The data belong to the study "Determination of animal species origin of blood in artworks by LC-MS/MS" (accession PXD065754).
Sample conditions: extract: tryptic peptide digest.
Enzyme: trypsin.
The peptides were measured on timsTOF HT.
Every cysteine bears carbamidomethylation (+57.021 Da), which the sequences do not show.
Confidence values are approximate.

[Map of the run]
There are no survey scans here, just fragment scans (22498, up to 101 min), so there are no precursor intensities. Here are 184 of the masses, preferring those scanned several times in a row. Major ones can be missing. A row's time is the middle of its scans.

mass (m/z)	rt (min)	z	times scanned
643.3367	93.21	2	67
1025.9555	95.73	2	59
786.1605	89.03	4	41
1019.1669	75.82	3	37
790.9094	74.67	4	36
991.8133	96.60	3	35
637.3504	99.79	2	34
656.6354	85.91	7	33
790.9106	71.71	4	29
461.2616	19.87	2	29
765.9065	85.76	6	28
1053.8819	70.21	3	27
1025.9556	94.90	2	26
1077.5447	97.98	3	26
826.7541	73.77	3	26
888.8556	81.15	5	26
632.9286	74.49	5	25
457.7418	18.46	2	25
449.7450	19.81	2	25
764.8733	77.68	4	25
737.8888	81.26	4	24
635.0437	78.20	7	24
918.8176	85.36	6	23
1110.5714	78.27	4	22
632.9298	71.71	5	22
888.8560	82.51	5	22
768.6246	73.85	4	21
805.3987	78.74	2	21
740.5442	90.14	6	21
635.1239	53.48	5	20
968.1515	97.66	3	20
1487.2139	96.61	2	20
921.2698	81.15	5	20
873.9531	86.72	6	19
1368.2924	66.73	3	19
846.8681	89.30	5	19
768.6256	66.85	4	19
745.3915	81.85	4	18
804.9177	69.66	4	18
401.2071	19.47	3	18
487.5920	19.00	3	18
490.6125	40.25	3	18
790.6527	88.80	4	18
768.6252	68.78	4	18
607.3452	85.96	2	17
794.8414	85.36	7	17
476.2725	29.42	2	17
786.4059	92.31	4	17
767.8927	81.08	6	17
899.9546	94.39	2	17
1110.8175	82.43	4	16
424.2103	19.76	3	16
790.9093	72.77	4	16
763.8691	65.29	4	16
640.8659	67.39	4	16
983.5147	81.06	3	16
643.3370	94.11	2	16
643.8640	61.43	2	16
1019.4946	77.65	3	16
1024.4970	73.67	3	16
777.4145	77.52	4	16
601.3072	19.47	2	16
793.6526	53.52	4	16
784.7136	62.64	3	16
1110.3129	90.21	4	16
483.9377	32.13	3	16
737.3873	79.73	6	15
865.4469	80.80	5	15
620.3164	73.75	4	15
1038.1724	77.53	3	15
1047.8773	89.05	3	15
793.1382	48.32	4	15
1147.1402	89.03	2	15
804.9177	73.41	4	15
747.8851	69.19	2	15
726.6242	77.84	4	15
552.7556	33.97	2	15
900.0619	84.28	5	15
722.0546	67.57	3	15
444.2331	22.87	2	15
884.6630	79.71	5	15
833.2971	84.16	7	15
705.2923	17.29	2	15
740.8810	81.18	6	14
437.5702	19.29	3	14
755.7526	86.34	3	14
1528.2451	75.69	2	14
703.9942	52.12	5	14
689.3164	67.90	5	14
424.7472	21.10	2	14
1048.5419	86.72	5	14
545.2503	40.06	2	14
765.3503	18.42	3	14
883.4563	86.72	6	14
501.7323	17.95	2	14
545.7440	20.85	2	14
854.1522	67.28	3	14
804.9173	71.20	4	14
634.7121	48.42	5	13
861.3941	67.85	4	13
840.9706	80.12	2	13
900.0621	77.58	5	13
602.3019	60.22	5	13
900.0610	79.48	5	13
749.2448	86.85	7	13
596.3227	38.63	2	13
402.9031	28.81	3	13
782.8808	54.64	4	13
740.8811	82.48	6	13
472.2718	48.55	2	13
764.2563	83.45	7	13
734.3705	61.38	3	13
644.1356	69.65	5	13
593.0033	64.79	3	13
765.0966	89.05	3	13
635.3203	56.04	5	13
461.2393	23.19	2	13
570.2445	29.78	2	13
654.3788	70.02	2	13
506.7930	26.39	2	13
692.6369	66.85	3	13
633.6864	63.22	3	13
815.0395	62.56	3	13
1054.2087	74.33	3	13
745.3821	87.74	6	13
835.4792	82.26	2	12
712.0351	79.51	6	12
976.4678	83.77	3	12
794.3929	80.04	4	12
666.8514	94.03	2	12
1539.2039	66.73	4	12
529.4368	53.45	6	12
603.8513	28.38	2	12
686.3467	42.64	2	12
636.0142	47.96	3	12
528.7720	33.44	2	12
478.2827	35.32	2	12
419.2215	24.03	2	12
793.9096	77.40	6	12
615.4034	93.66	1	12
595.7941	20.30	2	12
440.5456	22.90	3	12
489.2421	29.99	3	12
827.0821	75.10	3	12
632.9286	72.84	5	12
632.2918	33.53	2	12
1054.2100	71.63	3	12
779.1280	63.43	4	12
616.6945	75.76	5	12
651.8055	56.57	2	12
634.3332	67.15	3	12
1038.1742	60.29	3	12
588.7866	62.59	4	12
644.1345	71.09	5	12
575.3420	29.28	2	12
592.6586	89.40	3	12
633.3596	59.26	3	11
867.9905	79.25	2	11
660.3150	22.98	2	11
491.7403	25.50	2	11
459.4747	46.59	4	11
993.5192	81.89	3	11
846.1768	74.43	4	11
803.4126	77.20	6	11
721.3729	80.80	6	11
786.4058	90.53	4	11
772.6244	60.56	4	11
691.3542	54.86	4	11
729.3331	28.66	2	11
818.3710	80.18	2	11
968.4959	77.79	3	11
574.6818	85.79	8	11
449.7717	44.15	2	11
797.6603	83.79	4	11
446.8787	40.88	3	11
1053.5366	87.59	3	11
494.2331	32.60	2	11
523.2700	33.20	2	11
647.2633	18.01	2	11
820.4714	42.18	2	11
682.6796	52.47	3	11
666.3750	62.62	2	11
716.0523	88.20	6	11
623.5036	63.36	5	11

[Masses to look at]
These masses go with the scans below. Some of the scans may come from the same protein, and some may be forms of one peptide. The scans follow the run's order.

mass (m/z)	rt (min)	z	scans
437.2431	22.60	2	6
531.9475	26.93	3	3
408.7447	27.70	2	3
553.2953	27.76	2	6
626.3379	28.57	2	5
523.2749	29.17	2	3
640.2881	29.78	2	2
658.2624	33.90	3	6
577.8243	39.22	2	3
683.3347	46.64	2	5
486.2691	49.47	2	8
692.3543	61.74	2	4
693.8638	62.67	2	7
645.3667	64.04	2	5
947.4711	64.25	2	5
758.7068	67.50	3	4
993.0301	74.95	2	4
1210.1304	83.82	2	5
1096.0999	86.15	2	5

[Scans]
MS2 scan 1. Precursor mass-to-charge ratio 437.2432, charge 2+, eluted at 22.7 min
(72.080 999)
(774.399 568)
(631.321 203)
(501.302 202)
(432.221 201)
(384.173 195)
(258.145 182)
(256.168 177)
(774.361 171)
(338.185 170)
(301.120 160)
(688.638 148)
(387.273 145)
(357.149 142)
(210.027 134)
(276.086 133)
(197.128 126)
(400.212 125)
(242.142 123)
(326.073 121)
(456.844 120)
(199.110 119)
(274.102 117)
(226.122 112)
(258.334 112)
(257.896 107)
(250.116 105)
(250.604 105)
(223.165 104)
First choice: unassigned

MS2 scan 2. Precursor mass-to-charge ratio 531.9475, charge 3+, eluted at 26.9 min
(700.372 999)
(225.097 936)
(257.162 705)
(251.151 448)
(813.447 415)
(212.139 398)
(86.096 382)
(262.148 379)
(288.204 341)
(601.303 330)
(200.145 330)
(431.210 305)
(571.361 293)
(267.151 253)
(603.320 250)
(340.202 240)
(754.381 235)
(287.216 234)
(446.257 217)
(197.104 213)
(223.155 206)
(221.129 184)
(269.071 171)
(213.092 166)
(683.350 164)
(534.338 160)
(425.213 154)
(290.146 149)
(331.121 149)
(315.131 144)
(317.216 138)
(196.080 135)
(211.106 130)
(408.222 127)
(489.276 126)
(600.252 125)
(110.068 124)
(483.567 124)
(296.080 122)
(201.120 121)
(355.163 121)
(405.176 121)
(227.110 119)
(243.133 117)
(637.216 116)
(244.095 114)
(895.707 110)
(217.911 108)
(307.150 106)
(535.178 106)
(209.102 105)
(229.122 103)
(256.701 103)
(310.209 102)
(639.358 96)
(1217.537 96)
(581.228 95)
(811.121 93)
First choice: HSTVLENLPNKADR
Match probability: 0.99
Peak identities: {"y(2)": 290.146, "y(4)": 489.276, "y(5)": 603.320, "y(6)": 700.372, "y(7)": 813.447, "b(2)": 225.097, "b(4)": 425.213, "y(6)-NH3": 683.350, "a(2)": 197.104, "imm L/I": 86.096, "imm H": 110.068}

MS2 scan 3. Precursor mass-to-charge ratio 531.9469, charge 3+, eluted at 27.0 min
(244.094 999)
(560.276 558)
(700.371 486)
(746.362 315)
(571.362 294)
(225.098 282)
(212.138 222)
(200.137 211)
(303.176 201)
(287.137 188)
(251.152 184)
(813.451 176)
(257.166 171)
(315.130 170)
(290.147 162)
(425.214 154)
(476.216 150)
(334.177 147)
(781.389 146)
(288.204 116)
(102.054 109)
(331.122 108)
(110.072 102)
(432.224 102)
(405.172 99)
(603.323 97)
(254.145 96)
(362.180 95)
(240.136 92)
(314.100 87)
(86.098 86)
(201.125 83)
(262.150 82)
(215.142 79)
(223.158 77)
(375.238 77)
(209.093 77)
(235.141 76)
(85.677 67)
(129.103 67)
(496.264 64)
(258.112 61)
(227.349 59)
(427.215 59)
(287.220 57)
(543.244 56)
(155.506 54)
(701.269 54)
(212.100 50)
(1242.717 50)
The same precursor as scan 2 and at about the same time. Shared peaks include scan 2's b(2), b(4), y(2), y(5), y(6) and y(7).
First choice: HSTVLENLPNKADR
Match probability: 0.99
Peak identities: {"y(2)": 290.147, "y(5)": 603.323, "y(6)": 700.371, "y(7)": 813.451, "b(2)": 225.098, "b(4)": 425.214, "b(6) 2+": 334.177, "b(7)": 781.389, "b(9) 2+": 496.264, "imm L/I": 86.098, "imm E": 102.054, "imm H": 110.072}
Likely interfering peptide: DAGAWGAEQR/2 at m/z 530.74, with b(3) 244.094, y(2) 303.176, b(4) 315.130, y(5) 560.276, y(6) 746.362

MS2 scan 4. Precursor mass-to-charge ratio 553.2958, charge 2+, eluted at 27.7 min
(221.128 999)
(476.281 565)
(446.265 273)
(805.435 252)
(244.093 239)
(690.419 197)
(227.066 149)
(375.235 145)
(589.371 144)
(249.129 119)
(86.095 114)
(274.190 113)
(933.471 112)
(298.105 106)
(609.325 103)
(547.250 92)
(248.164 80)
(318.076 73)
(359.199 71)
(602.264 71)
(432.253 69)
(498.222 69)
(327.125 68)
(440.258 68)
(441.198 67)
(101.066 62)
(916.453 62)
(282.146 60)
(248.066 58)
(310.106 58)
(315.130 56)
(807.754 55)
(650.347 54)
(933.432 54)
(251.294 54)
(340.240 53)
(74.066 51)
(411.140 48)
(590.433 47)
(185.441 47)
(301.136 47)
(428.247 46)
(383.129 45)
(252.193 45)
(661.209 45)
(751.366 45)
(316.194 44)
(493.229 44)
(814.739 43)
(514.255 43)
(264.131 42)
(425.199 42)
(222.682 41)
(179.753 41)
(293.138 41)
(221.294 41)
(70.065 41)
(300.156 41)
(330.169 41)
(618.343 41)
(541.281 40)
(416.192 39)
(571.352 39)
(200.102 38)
First choice: TAQDTLTTVR
Match probability: 0.99
Peak identities: {"y(2)": 274.190, "y(3)": 375.235, "y(4)": 476.281, "y(5)": 589.371, "y(6)": 690.419, "y(7)": 805.435, "y(5)-H2O": 571.352, "int(AQD)": 315.130, "int(DTL)": 330.169, "imm L/I": 86.095}

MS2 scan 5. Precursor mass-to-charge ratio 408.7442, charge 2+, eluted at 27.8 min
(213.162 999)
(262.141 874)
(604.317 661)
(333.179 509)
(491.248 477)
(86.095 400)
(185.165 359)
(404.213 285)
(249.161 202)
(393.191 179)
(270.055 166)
First choice: IVIQTDK
Match probability: 0.90
Peak identities: {"y(2)": 262.141, "y(4)": 491.248, "b(2)": 213.162, "a(2)": 185.165, "imm L/I": 86.095}

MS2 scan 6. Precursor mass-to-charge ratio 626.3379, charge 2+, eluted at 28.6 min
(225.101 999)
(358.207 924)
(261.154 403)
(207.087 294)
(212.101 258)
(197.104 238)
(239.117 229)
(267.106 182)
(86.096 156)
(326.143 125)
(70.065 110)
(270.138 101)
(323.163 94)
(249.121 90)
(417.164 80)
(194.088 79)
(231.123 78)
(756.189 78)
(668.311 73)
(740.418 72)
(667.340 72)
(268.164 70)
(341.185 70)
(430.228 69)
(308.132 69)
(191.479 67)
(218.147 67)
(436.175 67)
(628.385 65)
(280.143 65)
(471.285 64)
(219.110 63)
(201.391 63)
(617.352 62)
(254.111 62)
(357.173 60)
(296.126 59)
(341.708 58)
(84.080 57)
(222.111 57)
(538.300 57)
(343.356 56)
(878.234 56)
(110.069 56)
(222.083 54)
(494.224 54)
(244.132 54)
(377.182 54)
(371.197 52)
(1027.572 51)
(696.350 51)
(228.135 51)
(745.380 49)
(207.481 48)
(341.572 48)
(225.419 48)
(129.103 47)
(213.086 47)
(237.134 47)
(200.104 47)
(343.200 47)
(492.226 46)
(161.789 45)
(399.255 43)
Compared with scan 3, this peptide measures about 342.16 Da lighter. Shared peaks include that scan's b(2). Shifted by that mass: that scan's y(6) to 358.207 (y(3) here), y(7) to 471.285 (y(4) here).
First choice: HSTVLENLPNK
Match probability: 0.99
Peak identities: {"y(2)": 261.154, "y(3)": 358.207, "y(4)": 471.285, "y(9)": 1027.572, "b(2)": 225.101, "b(3)": 326.143, "b(5)": 538.300, "b(6)": 667.340, "y(2)-NH3": 244.132, "y(3)-NH3": 341.185, "y(6)-H2O": 696.350, "b(2)-H2O": 207.087, "b(3)-H2O": 308.132, "a(2)": 197.104, "int(PN)": 212.101, "int(NL)": 228.135, "int(LEN)": 357.173, "imm P": 70.065, "imm K-NH3": 84.080, "imm L/I": 86.096, "imm H": 110.069}

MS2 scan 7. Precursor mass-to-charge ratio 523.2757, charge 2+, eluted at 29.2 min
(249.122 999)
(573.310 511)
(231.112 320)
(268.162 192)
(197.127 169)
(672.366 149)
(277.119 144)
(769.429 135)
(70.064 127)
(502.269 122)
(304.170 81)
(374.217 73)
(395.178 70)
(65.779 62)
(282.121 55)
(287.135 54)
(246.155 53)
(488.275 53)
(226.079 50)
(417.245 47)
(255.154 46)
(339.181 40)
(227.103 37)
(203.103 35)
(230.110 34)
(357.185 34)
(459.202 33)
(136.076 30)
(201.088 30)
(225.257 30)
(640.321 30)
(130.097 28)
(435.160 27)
First choice: EFPVAQQAR
Match probability: 0.99
Peak identities: {"y(2)": 246.155, "y(3)": 374.217, "y(4)": 502.269, "y(5)": 573.310, "y(6)": 672.366, "y(7)": 769.429, "b(2)": 277.119, "y(3)-NH3": 357.185, "a(2)": 249.122, "int(PV)": 197.127, "int(PVA)": 268.162, "imm P": 70.064}

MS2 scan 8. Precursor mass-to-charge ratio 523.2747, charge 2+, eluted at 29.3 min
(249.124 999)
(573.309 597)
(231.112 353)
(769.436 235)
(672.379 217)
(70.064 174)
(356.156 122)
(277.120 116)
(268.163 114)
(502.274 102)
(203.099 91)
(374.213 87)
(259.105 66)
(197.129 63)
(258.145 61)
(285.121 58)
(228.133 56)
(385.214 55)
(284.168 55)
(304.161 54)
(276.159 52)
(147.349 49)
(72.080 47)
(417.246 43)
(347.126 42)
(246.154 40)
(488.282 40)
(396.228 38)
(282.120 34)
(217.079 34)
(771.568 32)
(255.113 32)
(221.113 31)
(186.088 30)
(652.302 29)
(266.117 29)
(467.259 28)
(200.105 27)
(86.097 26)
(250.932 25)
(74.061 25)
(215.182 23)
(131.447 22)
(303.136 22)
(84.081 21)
The same precursor as scan 7 and at about the same time. Recurring here: that scan's b(2), y(2), y(3), y(4), y(5), y(6) and y(7).
First choice: EFPVAQQAR
Match probability: 0.99
Peak identities: {"y(2)": 246.154, "y(3)": 374.213, "y(4)": 502.274, "y(5)": 573.309, "y(6)": 672.379, "y(7)": 769.436, "y(7) 2+": 385.214, "b(2)": 277.120, "b(2)-H2O": 259.105, "b(3)-H2O": 356.156, "a(2)": 249.124, "int(PV)": 197.129, "int(PVA)": 268.163, "imm P": 70.064, "imm V": 72.080}

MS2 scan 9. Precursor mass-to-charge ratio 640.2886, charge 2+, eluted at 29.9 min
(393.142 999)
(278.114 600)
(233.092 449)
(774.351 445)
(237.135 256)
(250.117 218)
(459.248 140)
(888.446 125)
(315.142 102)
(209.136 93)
First choice: YNDLGEEHFR
Match probability: 0.90
Peak identities: {"y(3)": 459.248, "y(6)": 774.351, "b(2)": 278.114, "b(3)": 393.142, "a(2)": 250.117}

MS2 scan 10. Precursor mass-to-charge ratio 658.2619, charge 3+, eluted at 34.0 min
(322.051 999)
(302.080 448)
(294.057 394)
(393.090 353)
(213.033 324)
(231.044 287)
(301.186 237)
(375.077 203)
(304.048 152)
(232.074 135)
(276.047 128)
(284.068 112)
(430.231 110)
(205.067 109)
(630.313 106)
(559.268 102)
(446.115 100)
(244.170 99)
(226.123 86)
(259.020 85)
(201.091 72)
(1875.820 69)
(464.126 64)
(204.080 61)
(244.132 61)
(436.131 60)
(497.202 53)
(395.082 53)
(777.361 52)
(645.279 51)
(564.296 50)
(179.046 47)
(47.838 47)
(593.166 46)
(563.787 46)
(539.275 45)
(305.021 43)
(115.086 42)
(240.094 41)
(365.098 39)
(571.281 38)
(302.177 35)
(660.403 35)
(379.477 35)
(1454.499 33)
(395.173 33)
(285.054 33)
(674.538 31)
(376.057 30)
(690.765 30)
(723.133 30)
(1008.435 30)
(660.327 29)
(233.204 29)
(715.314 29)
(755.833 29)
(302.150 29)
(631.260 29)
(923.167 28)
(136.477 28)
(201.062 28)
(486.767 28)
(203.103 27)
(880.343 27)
First choice: CCAAENKEGCFSEEGPK
Match probability: 0.60
Also possible: CCAAEDKEACFAEEGPK isolated at M+1, 0.05
The fragments do not clearly separate these candidates.
Peak identities, assuming the first: {"y(2)": 244.170, "y(3)": 301.186, "y(4)": 430.231, "y(5)": 559.268, "y(13) 2+": 755.833, "y(9)-NH3 2+": 497.202}

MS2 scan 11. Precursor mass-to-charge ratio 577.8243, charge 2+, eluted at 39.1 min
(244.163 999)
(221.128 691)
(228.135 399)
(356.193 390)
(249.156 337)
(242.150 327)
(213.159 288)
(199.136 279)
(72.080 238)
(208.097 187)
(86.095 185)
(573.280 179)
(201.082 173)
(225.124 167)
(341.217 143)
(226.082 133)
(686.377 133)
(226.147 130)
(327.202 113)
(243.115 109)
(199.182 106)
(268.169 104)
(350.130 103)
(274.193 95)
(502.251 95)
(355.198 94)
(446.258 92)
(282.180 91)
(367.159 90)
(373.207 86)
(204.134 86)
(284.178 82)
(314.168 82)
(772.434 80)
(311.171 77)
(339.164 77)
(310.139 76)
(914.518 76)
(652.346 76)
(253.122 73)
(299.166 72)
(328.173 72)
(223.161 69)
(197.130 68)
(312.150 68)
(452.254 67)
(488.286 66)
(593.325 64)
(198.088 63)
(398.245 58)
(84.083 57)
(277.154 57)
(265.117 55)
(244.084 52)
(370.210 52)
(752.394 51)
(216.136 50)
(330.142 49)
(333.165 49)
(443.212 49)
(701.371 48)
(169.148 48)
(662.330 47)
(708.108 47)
First choice: IQNILAEEPK
Match probability: 0.99
Peak identities: {"y(2)": 244.163, "y(3)": 373.207, "y(4)": 502.251, "y(5)": 573.280, "y(6)": 686.377, "b(2)": 242.150, "b(3)": 356.193, "y(3)-H2O": 355.198, "b(2)-NH3": 225.124, "b(3)-NH3": 339.164, "b(4)-NH3": 452.254, "int(NIL)": 341.217, "int(LAEE)": 443.212, "imm L/I": 86.095}

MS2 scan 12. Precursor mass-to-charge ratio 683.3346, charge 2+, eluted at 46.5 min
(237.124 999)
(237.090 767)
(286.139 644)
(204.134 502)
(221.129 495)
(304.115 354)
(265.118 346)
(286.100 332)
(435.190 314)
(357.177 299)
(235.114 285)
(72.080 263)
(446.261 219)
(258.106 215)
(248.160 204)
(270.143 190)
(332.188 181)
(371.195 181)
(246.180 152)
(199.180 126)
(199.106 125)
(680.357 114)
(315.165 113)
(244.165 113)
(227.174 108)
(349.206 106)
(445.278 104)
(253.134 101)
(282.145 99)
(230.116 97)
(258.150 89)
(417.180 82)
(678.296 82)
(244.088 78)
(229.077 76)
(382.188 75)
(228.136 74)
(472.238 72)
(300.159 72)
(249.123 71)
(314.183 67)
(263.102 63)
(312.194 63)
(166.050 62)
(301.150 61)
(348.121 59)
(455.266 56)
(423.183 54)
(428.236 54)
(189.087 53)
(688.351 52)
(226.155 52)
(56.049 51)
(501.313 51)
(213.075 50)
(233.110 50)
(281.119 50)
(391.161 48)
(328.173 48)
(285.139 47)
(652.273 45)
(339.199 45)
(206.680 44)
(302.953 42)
First choice: TSDFNLDQLQGK
Match probability: 0.99
Peak identities: {"y(2)": 204.134, "y(3)": 332.188, "y(4)": 445.278, "y(6)": 688.351, "b(2)": 189.087, "b(3)": 304.115, "b(6)": 678.296, "y(3)-H2O": 314.183, "y(3)-NH3": 315.165, "b(3)-H2O": 286.100}

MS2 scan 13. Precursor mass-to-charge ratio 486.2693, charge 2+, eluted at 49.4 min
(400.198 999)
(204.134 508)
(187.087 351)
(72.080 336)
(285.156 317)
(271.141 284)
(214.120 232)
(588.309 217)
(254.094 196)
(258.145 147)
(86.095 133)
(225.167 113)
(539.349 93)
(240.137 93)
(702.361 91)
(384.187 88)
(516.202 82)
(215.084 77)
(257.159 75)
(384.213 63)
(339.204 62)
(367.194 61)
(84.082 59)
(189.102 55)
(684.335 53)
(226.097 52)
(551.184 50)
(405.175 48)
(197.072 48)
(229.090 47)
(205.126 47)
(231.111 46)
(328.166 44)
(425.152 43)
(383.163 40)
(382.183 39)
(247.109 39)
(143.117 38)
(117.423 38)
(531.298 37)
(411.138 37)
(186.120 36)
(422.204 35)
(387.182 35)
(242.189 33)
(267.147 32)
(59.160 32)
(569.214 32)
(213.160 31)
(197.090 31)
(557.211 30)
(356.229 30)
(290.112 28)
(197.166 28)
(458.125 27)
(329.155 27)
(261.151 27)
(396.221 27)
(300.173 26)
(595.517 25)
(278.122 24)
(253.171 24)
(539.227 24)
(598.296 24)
First choice: not identified

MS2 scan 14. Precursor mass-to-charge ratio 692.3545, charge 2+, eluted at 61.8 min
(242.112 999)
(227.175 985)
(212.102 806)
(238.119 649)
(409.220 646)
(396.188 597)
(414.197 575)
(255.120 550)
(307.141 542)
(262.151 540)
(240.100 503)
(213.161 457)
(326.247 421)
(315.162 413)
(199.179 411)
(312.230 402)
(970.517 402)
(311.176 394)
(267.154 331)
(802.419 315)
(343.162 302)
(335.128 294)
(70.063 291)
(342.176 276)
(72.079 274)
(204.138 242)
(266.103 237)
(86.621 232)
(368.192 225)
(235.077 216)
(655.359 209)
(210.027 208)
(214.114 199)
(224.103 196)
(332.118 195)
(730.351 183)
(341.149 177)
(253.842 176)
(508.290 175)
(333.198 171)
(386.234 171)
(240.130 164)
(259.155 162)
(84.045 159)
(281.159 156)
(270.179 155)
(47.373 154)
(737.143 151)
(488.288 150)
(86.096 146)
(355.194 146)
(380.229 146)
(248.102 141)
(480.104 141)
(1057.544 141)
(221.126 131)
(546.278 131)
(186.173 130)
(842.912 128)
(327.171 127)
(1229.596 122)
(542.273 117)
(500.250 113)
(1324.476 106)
First choice: ATGPSPAFFVFSR
Match probability: 0.99
Peak identities: {"y(2)": 262.151, "y(3)": 409.220, "y(4)": 508.290, "y(5)": 655.359, "y(6)": 802.419, "y(8)": 970.517, "y(9)": 1057.544, "b(4)": 327.171, "b(5)": 414.197, "b(3)-H2O": 212.102, "b(5)-H2O": 396.188, "int(GPS-H2O)": 224.103, "int(GPS)": 242.112, "int(TGPS)": 343.162, "int(PSPAF)": 500.250, "imm P": 70.063, "imm V": 72.079}

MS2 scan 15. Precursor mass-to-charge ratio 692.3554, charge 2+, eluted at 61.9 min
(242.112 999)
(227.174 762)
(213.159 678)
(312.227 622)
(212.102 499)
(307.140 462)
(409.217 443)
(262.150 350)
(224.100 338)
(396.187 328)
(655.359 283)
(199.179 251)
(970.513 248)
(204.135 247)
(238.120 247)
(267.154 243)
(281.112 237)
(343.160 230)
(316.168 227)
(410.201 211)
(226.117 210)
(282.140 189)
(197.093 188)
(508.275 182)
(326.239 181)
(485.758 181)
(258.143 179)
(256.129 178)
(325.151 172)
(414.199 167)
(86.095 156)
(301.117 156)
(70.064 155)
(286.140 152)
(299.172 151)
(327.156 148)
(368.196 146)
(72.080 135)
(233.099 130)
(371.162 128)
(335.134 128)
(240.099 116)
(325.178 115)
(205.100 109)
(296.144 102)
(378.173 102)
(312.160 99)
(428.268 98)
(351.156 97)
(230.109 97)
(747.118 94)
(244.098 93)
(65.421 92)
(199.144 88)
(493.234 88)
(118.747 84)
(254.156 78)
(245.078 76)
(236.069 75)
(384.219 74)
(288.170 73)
Same precursor as scan 14 and at about the same time. Recurring here: that scan's b(5), y(2), y(3), y(5) and y(8).
First choice: ATGPSPAFFVFSR
Match probability: 0.90
Peak identities: {"y(2)": 262.150, "y(3)": 409.217, "y(5)": 655.359, "y(8)": 970.513, "y(8) 2+": 485.758, "b(5)": 414.199, "b(3)-H2O": 212.102, "b(5)-H2O": 396.187, "b(6)-H2O": 493.234, "int(GPS-H2O)": 224.100, "int(TGP-H2O)": 238.120, "int(GPS)": 242.112, "int(TGP)": 256.129, "int(TGPS)": 343.160, "imm P": 70.064, "imm V": 72.080}

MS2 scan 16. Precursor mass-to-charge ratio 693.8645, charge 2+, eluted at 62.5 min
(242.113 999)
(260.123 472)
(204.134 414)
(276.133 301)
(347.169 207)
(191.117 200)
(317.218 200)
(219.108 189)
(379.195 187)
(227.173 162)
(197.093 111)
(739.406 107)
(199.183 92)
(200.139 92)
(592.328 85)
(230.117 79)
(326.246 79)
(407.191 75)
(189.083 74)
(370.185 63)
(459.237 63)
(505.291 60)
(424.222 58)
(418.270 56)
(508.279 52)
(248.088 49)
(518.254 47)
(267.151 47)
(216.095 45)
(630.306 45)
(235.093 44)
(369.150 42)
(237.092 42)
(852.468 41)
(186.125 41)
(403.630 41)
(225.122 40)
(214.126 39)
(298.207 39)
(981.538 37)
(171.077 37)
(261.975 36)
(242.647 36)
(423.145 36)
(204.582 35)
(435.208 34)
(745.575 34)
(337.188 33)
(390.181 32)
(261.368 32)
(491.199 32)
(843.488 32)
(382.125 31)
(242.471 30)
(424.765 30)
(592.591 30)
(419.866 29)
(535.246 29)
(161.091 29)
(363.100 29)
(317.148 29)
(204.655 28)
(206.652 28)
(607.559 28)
First choice: STAFQLFSSTLGK
Match probability: 0.99
Peak identities: {"y(2)": 204.134, "y(3)": 317.218, "y(4)": 418.270, "y(5)": 505.291, "y(6)": 592.328, "y(7)": 739.406, "y(8)": 852.468, "b(3)": 260.123, "b(4)": 407.191, "b(5)": 535.246, "y(2)-H2O": 186.125, "b(2)-H2O": 171.077, "b(3)-H2O": 242.113, "a(2)": 161.091, "a(4)": 379.195, "int(FQ)": 276.133, "int(AFQ)": 347.169}

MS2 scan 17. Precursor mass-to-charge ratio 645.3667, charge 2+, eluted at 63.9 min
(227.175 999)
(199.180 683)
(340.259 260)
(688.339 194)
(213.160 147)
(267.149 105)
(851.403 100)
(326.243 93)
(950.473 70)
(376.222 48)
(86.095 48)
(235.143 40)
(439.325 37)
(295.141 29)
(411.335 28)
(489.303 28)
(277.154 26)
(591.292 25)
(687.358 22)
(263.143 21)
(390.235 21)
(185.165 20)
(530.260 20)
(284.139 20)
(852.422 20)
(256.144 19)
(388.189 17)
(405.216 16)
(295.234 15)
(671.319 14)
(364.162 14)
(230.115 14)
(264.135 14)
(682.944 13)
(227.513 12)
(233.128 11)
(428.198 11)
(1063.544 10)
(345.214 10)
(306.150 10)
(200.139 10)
First choice: LLIVYPWTQ(deam)R
Match probability: 0.95
Peak identities: {"y(4)": 591.292, "y(5)": 688.339, "y(6)": 851.403, "y(7)": 950.473, "y(8)": 1063.544, "b(2)": 227.175, "b(3)": 340.259, "b(4)": 439.325, "y(5)-NH3": 671.319, "a(2)": 199.180, "a(4)": 411.335, "int(IV-CO)": 185.165, "int(IV)": 213.160, "int(PW-CO)": 256.144, "int(PW)": 284.139, "int(LIV)": 326.243, "int(IVY)": 376.222, "int(LIVY)": 489.303, "imm L/I": 86.095}

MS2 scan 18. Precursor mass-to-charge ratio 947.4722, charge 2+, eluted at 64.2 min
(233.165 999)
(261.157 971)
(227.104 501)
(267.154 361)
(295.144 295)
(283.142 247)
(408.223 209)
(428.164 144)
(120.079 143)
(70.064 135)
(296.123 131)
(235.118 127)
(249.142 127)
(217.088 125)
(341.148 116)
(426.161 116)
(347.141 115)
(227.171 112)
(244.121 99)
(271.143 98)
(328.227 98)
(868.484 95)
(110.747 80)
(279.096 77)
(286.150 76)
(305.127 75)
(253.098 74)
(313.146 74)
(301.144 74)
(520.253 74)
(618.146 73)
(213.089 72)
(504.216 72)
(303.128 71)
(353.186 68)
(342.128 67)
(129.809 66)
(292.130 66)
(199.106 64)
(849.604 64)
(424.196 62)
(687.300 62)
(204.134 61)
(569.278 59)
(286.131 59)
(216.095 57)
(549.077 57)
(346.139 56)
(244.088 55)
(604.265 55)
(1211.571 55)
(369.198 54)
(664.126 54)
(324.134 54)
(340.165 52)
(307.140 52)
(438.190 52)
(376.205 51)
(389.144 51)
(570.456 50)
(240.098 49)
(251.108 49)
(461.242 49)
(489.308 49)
First choice: unidentified

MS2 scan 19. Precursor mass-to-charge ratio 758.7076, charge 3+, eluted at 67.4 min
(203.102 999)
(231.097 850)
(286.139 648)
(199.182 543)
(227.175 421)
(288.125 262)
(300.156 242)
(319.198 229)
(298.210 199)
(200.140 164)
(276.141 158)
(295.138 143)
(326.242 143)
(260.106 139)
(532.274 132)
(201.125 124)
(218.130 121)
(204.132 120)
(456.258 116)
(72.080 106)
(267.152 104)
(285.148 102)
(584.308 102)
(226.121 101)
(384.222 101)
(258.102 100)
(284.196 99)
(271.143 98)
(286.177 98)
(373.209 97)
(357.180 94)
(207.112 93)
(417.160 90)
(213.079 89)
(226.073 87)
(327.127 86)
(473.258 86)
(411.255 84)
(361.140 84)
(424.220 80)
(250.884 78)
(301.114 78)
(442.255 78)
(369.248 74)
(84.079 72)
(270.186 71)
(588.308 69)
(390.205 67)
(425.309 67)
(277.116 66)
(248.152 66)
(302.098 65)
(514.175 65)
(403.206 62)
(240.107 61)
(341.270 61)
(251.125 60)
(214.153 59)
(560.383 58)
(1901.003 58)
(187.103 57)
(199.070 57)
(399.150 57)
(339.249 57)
First choice: TEGEDPSLLGLMQGYVQHATK
Match probability: 0.70
Peak identities: {"y(3)": 319.198, "y(4)": 456.258, "y(5)": 584.308, "b(2)": 231.097, "b(3)": 288.125, "b(4)": 417.160, "b(4)-H2O": 399.150, "b(5)-H2O": 514.175, "a(2)": 203.102, "int(LLG)": 284.196, "int(GED)": 302.098, "imm V": 72.080}

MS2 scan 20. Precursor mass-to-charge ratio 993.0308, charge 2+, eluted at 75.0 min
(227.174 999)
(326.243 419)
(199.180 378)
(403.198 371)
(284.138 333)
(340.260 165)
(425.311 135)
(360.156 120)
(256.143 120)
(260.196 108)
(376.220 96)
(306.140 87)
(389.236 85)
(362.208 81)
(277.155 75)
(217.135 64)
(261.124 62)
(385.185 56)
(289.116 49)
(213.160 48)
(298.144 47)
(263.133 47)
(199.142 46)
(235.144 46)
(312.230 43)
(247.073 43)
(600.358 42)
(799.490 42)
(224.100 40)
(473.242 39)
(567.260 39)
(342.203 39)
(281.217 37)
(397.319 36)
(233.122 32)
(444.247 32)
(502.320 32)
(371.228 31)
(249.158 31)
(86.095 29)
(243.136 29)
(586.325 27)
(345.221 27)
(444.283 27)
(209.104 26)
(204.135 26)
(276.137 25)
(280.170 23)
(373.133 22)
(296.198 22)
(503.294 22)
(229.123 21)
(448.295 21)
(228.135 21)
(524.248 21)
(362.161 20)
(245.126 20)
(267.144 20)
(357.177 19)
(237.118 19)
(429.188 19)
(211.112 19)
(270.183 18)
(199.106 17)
First choice: ILLMDLNEEDPTVLELK
Match probability: 0.90
Peak identities: {"y(2)": 260.196, "y(3)": 389.236, "y(4)": 502.320, "y(7)": 799.490, "b(2)": 227.174, "b(3)": 340.260, "b(5)": 586.325, "y(3)-H2O": 371.228, "a(2)": 199.180, "int(VLE)": 342.203, "int(LNE)": 357.177, "int(LMD)": 360.156, "int(NEE)": 373.133, "int(LLMD)": 473.242, "imm L/I": 86.095}

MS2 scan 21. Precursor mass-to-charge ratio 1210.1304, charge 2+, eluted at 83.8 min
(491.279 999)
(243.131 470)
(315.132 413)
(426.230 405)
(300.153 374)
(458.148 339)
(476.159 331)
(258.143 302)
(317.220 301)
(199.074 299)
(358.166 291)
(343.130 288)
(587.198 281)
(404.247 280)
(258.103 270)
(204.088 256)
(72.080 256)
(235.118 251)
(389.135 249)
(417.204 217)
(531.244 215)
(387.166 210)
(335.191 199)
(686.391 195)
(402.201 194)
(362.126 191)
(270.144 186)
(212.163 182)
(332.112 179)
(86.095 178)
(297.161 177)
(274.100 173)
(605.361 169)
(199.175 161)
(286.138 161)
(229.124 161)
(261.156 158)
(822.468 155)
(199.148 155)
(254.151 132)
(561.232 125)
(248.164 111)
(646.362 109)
First choice: GIESGSEDLEILPSGLAFISSGLK
Match probability: 0.90
Peak identities: {"y(3)": 317.220, "y(4)": 404.247, "y(5)": 491.279, "y(8)": 822.468, "b(3)": 300.153, "b(6)": 531.244, "int(SGL)": 258.143, "int(ESG)": 274.100, "int(PSGLA)": 426.230, "imm L/I": 86.095}

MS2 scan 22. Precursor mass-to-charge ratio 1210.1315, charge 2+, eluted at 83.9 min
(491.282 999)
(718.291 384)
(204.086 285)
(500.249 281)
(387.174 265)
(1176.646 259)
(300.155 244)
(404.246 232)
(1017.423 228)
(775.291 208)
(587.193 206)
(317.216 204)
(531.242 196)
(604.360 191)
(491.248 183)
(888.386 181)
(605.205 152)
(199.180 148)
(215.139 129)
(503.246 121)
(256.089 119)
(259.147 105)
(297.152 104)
Same precursor as scan 21 and at about the same time. Recurring here: that scan's b(3), b(6), y(3), y(4) and y(5).
First choice: GIESGSEDLEILPSGLAFISSGLK
Match probability: 0.90
Peak identities: {"y(3)": 317.216, "y(4)": 404.246, "y(5)": 491.282, "y(6)": 604.360, "y(12)": 1176.646, "b(3)": 300.155, "b(6)": 531.242, "b(8)": 775.291, "b(9)": 888.386, "b(10)": 1017.423}

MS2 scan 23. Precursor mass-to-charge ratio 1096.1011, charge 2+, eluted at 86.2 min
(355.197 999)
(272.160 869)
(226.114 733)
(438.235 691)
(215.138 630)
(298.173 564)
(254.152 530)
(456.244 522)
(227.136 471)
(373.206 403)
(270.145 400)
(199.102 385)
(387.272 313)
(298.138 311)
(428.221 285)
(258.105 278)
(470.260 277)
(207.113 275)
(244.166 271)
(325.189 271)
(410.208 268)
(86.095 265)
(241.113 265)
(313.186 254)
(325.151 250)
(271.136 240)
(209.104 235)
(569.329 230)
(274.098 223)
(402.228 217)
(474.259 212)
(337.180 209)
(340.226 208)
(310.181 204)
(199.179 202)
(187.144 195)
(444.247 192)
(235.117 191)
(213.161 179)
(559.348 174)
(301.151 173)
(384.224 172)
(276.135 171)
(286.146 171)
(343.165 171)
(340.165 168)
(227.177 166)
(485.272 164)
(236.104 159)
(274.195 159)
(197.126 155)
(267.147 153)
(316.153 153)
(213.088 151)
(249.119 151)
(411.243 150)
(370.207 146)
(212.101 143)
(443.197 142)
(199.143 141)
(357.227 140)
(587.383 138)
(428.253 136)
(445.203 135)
First choice: TGLTTLAQAVEAGYEVTVLVR
Match probability: 0.90
Peak identities: {"y(3)": 387.272, "y(5)": 587.383, "b(3)": 272.160, "b(4)": 373.206, "b(5)": 474.259, "b(3)-H2O": 254.152, "b(4)-H2O": 355.197, "b(5)-H2O": 456.244, "b(6)-H2O": 569.329, "a(3)": 244.166, "int(LAQ)": 313.186, "int(AQAV)": 370.207, "int(LAQA)": 384.224, "imm L/I": 86.095}

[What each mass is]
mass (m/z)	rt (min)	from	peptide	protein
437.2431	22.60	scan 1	not assigned	-
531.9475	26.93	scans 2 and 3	HSTVLENLPNKADR	Serotransferrin (A0ABI7XZV6)
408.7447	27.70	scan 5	IVIQTDK	Anaphylatoxin-like domain-containing protein (A0ABI7X0R5)
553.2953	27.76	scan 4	TAQDTLTTVR	APOC3
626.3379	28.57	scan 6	HSTVLENLPNK	Serotransferrin (A0ABI7XZV6)
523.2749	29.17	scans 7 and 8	EFPVAQQAR	APOC3
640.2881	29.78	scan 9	YNDLGEEHFR	ALB
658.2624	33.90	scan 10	CCAAENKEGCFSEEGPK (uncertain)	ALB, if the peptide is right
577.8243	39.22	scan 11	IQNILAEEPK	PON1
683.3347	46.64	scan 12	TSDFNLDQLQGK	Serotransferrin (A0ABI7XZV6)
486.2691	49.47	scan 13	not assigned	-
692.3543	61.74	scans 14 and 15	ATGPSPAFFVFSR	IGHM
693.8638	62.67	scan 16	STAFQLFSSTLGK	Serotransferrin (A0ABI7XZV6)
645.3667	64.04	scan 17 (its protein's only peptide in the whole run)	LLIVYPWTQ(deam)R	HBB (or a close relative) (rests on one peptide)
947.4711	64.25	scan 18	not assigned	-
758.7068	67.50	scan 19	TEGEDPSLLGLMQGYVQHATK (uncertain)	APOC3, if the peptide is right
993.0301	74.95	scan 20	ILLMDLNEEDPTVLELK	PON1
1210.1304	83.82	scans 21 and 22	GIESGSEDLEILPSGLAFISSGLK	PON1
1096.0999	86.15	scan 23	TGLTTLAQAVEAGYEVTVLVR	BLVRB

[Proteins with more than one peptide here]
- Scans 2, 3, 6, 12 and 16: 4 peptides of Serotransferrin (TF, A0ABI7XZV6). These scans cover residues 123-134, 231-244 and 303-315 of its 708 residues.
- Scans 4, 7 and 8: 2 peptides of Apolipoprotein C-III (APOC3, A0ABI7YC48). These scans cover residues 90-108 of its 148 residues. Scan 19 may belong here too.
- Scans 11, 20, 21 and 22: 3 peptides of Paraoxonase (PON1, A0ABI7WBS0). These scans cover residues 47-70, 85-101 and 307-316 of its 333 residues.